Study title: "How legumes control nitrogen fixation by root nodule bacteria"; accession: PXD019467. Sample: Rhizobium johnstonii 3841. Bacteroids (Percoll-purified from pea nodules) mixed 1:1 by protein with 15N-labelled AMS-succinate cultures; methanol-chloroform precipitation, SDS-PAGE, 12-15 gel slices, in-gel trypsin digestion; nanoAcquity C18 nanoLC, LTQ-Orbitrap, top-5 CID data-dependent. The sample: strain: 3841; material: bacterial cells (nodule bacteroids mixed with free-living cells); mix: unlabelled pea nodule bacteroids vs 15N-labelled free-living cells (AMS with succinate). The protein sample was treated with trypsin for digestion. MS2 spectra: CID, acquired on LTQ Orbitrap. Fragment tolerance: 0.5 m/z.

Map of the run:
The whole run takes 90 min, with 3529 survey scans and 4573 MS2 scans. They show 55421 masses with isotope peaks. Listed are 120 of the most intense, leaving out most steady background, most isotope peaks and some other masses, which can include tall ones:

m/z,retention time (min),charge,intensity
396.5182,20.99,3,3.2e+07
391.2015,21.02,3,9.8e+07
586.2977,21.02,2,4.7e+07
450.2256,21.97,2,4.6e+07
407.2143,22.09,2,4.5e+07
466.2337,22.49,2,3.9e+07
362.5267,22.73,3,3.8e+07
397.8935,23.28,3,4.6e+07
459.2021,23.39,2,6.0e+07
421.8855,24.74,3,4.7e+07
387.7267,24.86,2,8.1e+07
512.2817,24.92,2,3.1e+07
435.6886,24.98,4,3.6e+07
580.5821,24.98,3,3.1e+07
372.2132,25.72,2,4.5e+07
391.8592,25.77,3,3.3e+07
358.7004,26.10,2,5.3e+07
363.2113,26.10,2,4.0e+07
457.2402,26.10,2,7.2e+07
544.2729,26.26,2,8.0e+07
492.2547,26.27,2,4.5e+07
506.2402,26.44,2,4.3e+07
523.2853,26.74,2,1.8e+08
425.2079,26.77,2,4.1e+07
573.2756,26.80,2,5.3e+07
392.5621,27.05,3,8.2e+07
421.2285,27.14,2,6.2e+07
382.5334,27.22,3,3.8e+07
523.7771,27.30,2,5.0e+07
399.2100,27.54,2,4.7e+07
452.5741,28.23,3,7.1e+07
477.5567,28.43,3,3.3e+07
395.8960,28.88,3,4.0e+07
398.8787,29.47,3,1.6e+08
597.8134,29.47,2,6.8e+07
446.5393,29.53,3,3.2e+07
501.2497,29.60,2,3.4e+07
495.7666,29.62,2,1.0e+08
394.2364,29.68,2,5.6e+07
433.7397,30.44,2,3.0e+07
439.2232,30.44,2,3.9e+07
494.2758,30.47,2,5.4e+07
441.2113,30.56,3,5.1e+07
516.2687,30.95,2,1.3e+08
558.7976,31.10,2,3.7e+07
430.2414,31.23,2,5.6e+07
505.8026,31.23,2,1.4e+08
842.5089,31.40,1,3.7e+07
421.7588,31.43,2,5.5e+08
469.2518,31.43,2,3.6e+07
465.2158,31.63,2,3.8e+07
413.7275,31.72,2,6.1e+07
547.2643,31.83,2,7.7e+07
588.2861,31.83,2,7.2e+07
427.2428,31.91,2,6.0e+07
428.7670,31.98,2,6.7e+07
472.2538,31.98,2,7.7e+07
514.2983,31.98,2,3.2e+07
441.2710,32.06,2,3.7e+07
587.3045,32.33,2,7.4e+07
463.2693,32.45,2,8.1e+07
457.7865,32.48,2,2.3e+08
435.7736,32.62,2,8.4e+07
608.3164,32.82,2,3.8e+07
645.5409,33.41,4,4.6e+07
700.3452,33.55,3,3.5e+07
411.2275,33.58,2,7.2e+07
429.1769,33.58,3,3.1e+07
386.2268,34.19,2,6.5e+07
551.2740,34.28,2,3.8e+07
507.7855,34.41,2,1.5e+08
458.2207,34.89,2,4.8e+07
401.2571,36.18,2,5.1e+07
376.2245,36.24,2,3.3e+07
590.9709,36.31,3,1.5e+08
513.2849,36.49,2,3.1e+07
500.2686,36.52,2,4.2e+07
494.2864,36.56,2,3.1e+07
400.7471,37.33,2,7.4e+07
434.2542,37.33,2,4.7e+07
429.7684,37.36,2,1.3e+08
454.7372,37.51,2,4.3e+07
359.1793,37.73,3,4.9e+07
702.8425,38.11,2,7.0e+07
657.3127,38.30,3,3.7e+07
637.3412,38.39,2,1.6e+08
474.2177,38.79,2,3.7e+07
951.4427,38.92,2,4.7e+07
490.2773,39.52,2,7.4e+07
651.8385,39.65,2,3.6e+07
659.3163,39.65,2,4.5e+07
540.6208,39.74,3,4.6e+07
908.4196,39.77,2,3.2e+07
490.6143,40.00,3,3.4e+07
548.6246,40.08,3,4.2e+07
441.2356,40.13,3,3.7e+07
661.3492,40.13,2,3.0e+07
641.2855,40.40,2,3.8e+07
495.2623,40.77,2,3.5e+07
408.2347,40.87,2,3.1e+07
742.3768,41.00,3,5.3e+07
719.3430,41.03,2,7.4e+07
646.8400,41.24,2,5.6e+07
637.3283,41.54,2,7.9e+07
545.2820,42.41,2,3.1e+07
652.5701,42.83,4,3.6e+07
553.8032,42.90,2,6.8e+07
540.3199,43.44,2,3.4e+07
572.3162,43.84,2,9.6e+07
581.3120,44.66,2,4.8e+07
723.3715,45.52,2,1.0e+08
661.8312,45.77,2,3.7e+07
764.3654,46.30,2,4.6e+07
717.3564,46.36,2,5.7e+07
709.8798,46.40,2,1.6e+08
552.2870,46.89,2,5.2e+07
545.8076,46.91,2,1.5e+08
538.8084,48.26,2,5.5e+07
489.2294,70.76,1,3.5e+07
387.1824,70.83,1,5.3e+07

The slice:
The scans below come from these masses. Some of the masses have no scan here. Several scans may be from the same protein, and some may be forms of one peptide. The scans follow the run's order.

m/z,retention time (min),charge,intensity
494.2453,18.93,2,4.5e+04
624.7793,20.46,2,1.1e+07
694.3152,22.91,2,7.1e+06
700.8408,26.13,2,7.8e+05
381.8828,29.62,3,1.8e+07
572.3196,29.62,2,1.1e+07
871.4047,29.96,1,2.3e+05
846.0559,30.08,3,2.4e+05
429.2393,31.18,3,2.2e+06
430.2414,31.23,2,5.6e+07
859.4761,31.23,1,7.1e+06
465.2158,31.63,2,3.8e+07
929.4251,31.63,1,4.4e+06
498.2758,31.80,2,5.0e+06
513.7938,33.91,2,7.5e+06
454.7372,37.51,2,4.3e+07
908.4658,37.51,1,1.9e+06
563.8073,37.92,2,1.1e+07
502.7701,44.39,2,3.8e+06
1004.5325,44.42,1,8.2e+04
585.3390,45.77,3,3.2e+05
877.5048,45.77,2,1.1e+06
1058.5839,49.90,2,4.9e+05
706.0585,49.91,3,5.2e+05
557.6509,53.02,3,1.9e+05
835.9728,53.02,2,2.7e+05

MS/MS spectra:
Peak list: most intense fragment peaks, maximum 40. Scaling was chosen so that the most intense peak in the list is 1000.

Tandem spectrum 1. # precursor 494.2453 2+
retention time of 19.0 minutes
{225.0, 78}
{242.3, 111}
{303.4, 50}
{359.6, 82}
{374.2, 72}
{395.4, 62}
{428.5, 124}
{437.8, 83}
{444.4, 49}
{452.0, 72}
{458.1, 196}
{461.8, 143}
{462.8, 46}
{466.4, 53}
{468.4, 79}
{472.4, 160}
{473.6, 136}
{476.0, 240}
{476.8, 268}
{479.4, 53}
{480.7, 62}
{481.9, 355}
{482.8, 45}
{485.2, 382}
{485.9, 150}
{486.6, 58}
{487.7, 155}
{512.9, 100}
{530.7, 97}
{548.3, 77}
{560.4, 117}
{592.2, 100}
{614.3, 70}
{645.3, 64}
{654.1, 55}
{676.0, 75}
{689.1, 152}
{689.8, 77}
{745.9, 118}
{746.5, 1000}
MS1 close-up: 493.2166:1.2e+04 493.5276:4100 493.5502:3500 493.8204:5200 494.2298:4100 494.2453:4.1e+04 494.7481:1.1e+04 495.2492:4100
Fragment assignments:
y8	746.5
b4	428.5
y6	560.4
b2	242.3
y9²⁺	437.8
b5-NH3	468.4
y4	374.2
b6	614.3
y3	303.4
Possible sequences:
1. LQGEGEAGAR (confidence 99%)

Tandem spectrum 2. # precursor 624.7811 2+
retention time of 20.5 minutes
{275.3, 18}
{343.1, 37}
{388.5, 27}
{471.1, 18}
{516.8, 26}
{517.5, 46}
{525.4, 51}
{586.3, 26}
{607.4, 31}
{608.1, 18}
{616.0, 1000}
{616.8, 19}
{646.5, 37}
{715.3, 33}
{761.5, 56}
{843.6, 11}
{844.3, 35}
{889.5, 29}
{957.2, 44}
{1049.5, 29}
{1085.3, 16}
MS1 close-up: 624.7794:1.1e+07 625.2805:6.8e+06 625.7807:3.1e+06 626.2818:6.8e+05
Fragment assignments:
parent-H2O²⁺	616.0
y6	761.5
y8²⁺	525.4
y4	517.5
b3-NH3	343.1
y5	646.5
b7-NH3	844.3
b6-NH3	715.3
y8	1049.5
y7	889.5
y3	388.5
b5-NH3	586.3
y2	275.3
Possible sequences:
1. QAC(cam)QDEELQK (confidence 99%)

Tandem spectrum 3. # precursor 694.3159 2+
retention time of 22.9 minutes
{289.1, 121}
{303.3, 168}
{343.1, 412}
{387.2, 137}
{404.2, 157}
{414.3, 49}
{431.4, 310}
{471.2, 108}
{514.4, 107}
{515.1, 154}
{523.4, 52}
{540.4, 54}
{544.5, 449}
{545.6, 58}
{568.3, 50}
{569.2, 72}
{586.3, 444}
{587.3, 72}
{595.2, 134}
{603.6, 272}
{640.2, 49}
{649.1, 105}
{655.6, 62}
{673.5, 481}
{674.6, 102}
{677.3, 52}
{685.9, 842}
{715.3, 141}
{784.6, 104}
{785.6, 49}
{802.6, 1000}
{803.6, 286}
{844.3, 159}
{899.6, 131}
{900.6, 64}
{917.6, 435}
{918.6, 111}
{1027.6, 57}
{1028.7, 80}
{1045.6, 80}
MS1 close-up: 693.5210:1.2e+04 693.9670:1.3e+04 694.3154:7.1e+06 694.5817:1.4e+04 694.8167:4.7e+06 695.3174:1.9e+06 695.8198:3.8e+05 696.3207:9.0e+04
Fragment assignments:
y6	802.6
y5	673.5
y4	544.5
b5	586.3
y7	917.6
b3	343.1
y3	431.4
y6+i	803.6
y9²⁺	603.6
y2	303.3
b7	844.3
b6	715.3
y7-H2O	899.6
y7+i	918.6
b4	471.2
y8-H2O²⁺	514.4
y6-H2O	784.6
y5+i	674.6
y8	1045.6
y8-NH3	1028.7
b5-NH3	569.2
b5+i	587.3
y4+i	545.6
y8-H2O	1027.6
y8²⁺	523.4
b5-H2O	568.3
y3-NH3	414.3
Possible sequences:
1. (pyro)-QAC(cam)QDEELQKR (confidence 99%)

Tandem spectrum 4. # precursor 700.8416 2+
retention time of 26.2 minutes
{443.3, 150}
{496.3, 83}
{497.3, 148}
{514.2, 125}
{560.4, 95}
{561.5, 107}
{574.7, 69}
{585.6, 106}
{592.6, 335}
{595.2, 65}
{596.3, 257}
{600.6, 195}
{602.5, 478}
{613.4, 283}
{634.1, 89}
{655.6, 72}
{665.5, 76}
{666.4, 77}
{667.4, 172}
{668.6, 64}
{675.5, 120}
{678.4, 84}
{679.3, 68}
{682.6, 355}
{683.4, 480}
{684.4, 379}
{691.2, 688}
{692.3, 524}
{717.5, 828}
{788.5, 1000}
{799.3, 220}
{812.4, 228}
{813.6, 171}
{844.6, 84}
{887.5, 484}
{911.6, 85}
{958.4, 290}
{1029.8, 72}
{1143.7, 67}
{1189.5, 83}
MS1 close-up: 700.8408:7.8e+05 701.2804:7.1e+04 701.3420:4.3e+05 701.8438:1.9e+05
Fragment assignments:
y7	788.5
y6	717.5
y8	887.5
y5	602.5
y9	958.4
b7	613.4
b7-NH3	596.3
b9	799.3
b8-NH3	667.4
b5	443.3
b6-NH3	497.3
b6	514.2
b6-H2O	496.3
b8-H2O	666.4
y10	1029.8
y11	1143.7
b7-H2O	595.2
b8-NH3+i	668.6
Possible sequences:
1. SAVNAAVADPESNR (confidence 99%)

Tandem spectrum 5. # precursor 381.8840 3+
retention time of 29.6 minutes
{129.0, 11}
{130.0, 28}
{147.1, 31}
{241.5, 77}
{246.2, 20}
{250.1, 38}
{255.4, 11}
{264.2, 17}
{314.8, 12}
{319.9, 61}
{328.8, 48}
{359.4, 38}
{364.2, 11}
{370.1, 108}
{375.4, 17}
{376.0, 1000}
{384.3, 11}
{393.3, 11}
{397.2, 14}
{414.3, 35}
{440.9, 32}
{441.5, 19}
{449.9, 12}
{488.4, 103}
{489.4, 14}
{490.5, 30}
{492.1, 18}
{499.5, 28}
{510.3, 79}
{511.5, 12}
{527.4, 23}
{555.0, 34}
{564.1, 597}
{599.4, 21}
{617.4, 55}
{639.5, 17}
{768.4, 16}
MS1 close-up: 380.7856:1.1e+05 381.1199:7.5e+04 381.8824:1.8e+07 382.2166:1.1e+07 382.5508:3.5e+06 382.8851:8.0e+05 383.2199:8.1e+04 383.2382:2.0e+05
Fragment assignments:
parent-H2O³⁺	376.0
y4	488.4
b4-NH3	510.3
b5-H2O²⁺	319.9
y5	617.4
b5²⁺	328.8
y3	359.4
b3	414.3
b7-H2O²⁺	440.9
y1	147.1
b8-H2O²⁺	490.5
b4	527.4
y5-H2O	599.4
y4+i	489.4
b4-NH3+i	511.5
Possible sequences:
1. QREIEELVK (confidence 99%)

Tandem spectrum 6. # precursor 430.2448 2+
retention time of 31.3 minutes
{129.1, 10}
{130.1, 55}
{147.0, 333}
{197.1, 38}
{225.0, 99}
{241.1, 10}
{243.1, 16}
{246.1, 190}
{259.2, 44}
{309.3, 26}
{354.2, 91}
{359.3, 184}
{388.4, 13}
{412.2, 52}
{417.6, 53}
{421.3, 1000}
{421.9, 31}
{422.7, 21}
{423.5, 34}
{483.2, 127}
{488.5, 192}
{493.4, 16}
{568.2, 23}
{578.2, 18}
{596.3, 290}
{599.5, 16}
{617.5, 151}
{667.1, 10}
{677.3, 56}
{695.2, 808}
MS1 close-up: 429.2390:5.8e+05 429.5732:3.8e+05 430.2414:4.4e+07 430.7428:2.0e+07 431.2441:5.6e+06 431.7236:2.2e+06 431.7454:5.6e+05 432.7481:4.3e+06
Relative to scan 5, this peptide measures about 284.16 Da lighter. Recurring here: that scan's y1, y3, y4 and y5.
Fragment assignments:
parent-H2O²⁺	421.3
b6-H2O	695.2
y1	147.0
b5-H2O	596.3
y4	488.5
y2	246.1
y3	359.3
y5	617.5
b4-H2O	483.2
b2-H2O	225.0
b3-H2O	354.2
y1-NH3	130.1
y5²⁺	309.3
Possible sequences:
1. EIEELVK (confidence 99%)

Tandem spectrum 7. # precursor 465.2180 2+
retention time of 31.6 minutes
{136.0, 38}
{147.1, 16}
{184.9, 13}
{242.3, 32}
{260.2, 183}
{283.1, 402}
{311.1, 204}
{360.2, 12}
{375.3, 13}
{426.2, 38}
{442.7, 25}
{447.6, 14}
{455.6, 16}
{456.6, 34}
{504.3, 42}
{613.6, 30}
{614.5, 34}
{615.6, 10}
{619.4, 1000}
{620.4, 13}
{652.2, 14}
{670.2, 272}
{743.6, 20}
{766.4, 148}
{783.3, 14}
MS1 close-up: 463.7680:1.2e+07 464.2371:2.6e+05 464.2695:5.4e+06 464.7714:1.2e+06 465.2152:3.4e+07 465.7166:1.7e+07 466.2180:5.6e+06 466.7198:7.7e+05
Fragment assignments:
y5	619.4
a2	283.1
b5	670.2
b2	311.1
y2	260.2
y6	766.4
y4	504.3
b3	426.2
y2-H2O	242.3
b5-H2O	652.2
y5+i	620.4
y3	375.3
Possible sequences:
1. YFDEDLK (confidence 99%)

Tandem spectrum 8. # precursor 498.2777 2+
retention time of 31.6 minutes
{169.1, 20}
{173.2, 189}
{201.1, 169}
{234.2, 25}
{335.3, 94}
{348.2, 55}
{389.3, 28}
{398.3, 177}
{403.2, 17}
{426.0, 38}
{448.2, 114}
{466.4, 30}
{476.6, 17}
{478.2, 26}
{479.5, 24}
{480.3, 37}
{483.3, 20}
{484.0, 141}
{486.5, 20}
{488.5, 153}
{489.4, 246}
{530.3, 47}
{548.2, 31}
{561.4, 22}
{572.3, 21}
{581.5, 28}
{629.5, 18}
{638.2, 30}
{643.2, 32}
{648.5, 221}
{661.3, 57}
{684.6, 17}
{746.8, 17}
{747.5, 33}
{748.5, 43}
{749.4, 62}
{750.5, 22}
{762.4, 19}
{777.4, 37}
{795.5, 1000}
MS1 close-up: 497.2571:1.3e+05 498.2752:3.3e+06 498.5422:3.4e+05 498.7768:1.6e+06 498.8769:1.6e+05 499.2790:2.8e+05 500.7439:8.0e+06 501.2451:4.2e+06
Fragment assignments:
y7	795.5
parent-H2O²⁺	489.4
y6	648.5
a2	173.2
y7²⁺	398.3
b2	201.1
y4	448.2
y3	335.3
b6	661.3
b3	348.2
b5-H2O	530.3
y7-H2O	777.4
b6-H2O	643.2
b5	548.2
y2	234.2
y5	561.4
b7	762.4
Possible sequences:
1. TVM(ox)SILTSK (confidence 99%)

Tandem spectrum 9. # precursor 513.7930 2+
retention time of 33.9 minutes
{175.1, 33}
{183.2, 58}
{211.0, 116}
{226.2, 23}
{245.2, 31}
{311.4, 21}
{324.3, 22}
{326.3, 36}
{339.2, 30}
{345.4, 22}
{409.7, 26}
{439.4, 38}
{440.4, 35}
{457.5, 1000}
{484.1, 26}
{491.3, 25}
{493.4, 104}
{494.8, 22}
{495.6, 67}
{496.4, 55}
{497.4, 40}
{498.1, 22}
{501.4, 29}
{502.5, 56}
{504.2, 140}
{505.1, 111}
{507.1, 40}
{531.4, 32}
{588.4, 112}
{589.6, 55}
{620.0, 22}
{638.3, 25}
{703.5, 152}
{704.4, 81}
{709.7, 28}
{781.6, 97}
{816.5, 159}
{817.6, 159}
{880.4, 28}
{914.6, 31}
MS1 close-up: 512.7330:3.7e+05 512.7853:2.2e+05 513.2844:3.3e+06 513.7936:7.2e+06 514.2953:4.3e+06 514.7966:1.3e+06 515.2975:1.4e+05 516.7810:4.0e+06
Fragment assignments:
y9²⁺	457.5
y8	816.5
y7	703.5
y6	588.4
b8	781.6
y7+i	704.4
a2	183.2
y6+i	589.6
b5	496.4
b4	439.4
y5	531.4
y3	345.4
b3	324.3
Possible sequences:
1. LPLDGGEVVK (confidence 99%)

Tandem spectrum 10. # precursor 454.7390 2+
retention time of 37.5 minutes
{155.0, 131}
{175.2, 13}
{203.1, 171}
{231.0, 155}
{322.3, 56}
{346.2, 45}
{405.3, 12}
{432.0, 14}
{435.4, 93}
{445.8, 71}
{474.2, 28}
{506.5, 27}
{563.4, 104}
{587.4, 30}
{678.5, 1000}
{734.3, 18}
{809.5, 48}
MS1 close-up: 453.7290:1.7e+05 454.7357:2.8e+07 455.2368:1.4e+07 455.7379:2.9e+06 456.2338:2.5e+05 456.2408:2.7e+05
Fragment assignments:
y6	678.5
a2	203.1
y5	563.4
y3	435.4
parent-H2O²⁺	445.8
y2	322.3
y7	809.5
b3	346.2
b6	587.4
b5	474.2
y4	506.5
y1	175.2
Possible sequences:
1. VMDGALFR (confidence 99%)

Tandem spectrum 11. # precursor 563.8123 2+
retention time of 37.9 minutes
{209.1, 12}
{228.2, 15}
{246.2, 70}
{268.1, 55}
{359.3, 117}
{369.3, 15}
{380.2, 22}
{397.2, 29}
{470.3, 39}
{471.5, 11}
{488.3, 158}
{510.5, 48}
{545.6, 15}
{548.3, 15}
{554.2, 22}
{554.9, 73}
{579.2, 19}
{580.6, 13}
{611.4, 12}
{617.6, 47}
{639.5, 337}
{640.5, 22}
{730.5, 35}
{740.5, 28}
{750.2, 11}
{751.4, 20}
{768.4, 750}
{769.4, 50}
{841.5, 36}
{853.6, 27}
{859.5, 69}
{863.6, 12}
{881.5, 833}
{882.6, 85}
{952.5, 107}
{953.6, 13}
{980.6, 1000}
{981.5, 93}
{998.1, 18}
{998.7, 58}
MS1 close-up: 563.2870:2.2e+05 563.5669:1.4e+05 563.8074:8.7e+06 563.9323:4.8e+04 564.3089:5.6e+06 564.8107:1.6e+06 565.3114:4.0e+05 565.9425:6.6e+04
Compared with scan 5, this peptide measures about 17.02 Da lighter. The peaks in common include that scan's y3 and y4. Shifted by that mass: scan 5's b3 to 397.2, b4 to 510.5.
Fragment assignments:
b8	980.6
b7	881.5
b6	768.4
b5	639.5
y4	488.3
y3	359.3
a8	952.5
b8+i	981.5
b7+i	882.6
parent-H2O²⁺	554.9
y2	246.2
y7	859.5
y8-NH3	998.7
b2	268.1
b6+i	769.4
b4	510.5
y4-H2O	470.3
y7-H2O	841.5
y6	730.5
b3	397.2
b5+i	640.5
b3-NH3	380.2
y4-H2O+i	471.5
Possible sequences:
1. (pyro)-QREIEELVK (confidence 99%)

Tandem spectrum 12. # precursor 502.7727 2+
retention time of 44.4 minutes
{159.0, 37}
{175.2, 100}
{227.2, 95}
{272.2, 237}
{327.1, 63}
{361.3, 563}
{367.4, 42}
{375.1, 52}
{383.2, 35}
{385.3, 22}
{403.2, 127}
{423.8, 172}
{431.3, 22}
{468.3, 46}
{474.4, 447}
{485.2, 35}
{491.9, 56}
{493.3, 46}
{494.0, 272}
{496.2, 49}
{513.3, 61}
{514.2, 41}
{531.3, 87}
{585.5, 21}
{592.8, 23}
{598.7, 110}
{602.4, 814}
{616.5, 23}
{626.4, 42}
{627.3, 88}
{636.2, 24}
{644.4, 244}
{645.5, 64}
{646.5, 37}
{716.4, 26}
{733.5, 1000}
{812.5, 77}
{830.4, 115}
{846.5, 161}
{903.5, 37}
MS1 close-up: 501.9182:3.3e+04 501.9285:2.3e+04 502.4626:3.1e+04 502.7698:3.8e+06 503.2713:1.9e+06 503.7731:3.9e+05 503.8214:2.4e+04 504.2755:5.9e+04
Fragment assignments:
y5	733.5
y4	602.4
y2	361.3
y3	474.4
parent-H2O²⁺	494.0
b6	644.4
b3	272.2
y6²⁺	423.8
y6	846.5
b4	403.2
b7	830.4
y1	175.2
b6-NH3	627.3
b5	531.3
b7-H2O	812.5
b6+i	645.5
b5-H2O	513.3
y5²⁺	367.4
b6-H2O	626.4
y7	903.5
y5-NH3	716.4
b4-H2O	385.3
Possible sequences:
1. TGLMQIWR (confidence 99%)

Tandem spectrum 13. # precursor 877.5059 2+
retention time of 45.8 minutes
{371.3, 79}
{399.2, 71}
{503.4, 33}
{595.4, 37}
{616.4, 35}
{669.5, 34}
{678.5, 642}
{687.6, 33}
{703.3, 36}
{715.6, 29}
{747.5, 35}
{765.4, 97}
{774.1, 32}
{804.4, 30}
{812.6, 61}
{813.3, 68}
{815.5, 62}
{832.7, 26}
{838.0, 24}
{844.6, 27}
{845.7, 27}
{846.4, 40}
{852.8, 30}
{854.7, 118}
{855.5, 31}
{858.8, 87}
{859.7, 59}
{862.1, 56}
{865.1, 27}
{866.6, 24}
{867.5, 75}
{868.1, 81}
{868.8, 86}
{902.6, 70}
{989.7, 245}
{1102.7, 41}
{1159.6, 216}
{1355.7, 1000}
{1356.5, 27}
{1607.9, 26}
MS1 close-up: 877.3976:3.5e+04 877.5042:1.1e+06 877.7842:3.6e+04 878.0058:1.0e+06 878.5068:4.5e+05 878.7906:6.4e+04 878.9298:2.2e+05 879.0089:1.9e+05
Fragment assignments:
y15	1355.7
y15²⁺	678.5
y11	989.7
y13	1159.6
b8	765.4
parent-H2O²⁺	868.8
a4	371.3
b4	399.2
y10	902.6
y9	815.5
y12	1102.7
b6	595.4
y6	616.4
b8-H2O	747.5
y7	687.6
y5	503.4
y15+i	1356.5
b18	1607.9
Possible sequences:
1. LEGVPVGISSGAALTAAIK (confidence 99%)

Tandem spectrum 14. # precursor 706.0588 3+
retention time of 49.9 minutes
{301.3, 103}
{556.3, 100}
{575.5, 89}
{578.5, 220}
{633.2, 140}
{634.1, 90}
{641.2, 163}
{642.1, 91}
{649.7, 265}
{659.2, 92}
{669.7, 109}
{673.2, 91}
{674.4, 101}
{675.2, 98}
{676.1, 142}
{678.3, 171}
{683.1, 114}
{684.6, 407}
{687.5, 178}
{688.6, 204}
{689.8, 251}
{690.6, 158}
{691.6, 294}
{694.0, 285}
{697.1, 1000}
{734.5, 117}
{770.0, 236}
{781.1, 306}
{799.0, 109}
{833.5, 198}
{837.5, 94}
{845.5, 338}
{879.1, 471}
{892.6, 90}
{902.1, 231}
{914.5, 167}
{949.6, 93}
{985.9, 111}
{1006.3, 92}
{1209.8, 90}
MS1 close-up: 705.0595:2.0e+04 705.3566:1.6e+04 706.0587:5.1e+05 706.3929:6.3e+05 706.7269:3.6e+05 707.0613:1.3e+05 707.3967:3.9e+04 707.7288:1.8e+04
Fragment assignments:
b18²⁺	879.1
y18²⁺	845.5
y17²⁺	781.1
b16²⁺	770.0
y19²⁺	902.1
y6	578.5
y9	833.5
b14²⁺	678.3
b19²⁺	914.5
b15²⁺	734.5
b21²⁺	985.9
b5	556.3
y15-H2O²⁺	673.2
Possible sequences:
1. TVLIEPTSGNTGIALAFAAAAK (confidence 90%)

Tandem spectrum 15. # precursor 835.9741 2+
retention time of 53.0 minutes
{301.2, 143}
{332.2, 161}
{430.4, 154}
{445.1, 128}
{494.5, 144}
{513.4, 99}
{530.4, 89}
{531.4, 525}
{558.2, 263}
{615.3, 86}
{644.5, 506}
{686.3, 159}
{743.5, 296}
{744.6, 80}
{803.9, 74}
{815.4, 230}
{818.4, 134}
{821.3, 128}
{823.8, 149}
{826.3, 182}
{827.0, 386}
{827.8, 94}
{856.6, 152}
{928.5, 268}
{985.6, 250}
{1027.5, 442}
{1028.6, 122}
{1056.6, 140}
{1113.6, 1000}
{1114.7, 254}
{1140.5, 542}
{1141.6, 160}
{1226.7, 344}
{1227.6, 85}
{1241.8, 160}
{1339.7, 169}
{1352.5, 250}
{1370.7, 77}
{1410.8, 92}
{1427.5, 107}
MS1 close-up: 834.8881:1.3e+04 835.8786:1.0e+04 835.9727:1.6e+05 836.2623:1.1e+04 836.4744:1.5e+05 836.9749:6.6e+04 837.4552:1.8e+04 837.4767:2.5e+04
Fragment assignments:
y11	1113.6
b11	1140.5
y5	531.4
y6	644.5
b10	1027.5
parent-H2O²⁺	827.0
y12	1226.7
y7	743.5
b9	928.5
b5	558.2
y11+i	1114.7
y9	985.6
b8	815.4
y13	1339.7
b3	332.2
b12	1241.8
b11+i	1141.6
b7	686.3
y4	430.4
y8	856.6
y3	301.2
y10	1056.6
b4	445.1
b10+i	1028.6
y5-H2O	513.4
y14	1410.8
a5	530.4
b6	615.3
y12+i	1227.6
y7+i	744.6
b13	1370.7
Possible sequences:
1. M(ox)LALLGAELVLTEGPK (confidence 99%)

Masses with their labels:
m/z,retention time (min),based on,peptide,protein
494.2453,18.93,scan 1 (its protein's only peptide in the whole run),LQGEGEAGAR,dnaJ (rests on one peptide)
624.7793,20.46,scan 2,QAC(cam)QDEELQK,Universal stress related protein (Q1MI48)
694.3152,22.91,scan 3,(pyro)-QAC(cam)QDEELQKR,Universal stress related protein (Q1MI48)
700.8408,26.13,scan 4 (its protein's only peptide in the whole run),SAVNAAVADPESNR,Molybdenum cofactor sulfurase (Q1MJ48) (rests on one peptide)
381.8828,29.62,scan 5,QREIEELVK,Universal stress related protein (Q1MI48)
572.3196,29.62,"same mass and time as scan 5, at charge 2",QREIEELVK,Universal stress related protein (Q1MI48)
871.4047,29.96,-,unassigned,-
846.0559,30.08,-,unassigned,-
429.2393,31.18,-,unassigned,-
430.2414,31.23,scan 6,EIEELVK,Universal stress related protein (Q1MI48)
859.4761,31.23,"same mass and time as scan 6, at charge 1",EIEELVK,Universal stress related protein (Q1MI48)
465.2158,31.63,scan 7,YFDEDLK,Universal stress related protein (Q1MI48)
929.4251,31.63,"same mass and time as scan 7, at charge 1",YFDEDLK,Universal stress related protein (Q1MI48)
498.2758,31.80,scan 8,TVM(ox)SILTSK,Universal stress related protein (Q1MI48)
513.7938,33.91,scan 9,LPLDGGEVVK,TolB-like protein (Q1MFU7)
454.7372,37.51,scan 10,VMDGALFR,Universal stress related protein (Q1MI48)
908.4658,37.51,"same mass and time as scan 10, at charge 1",VMDGALFR,Universal stress related protein (Q1MI48)
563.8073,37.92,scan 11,(pyro)-QREIEELVK,Universal stress related protein (Q1MI48)
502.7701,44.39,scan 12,TGLMQIWR,TolB-like protein (Q1MFU7)
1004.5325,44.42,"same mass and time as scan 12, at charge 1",TGLMQIWR,TolB-like protein (Q1MFU7)
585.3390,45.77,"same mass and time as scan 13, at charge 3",LEGVPVGISSGAALTAAIK,cysK
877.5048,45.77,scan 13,LEGVPVGISSGAALTAAIK,cysK
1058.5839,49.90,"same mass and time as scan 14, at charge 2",TVLIEPTSGNTGIALAFAAAAK,cysK
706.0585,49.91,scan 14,TVLIEPTSGNTGIALAFAAAAK,cysK
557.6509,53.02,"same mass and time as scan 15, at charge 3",M(ox)LALLGAELVLTEGPK,cysK
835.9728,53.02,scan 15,M(ox)LALLGAELVLTEGPK,cysK

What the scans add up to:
- Scans 2, 3, 5, 6, 7, 8, 10 and 11: 7 peptides of Universal stress related protein (RL1868, Q1MI48). These scans cover residues 5-20, 61-69 and 116-134 of its 277 residues.
- Scans 9 and 12: 2 peptides of TolB-like protein (RL2687, Q1MFU7). These scans cover residues 48-57 and 174-181 of its 275 residues.
- Scans 13, 14 and 15: 3 peptides of cysteine synthase (cysK, Q1MMH2). These scans cover residues 75-96, 115-130 and 268-286 of its 320 residues.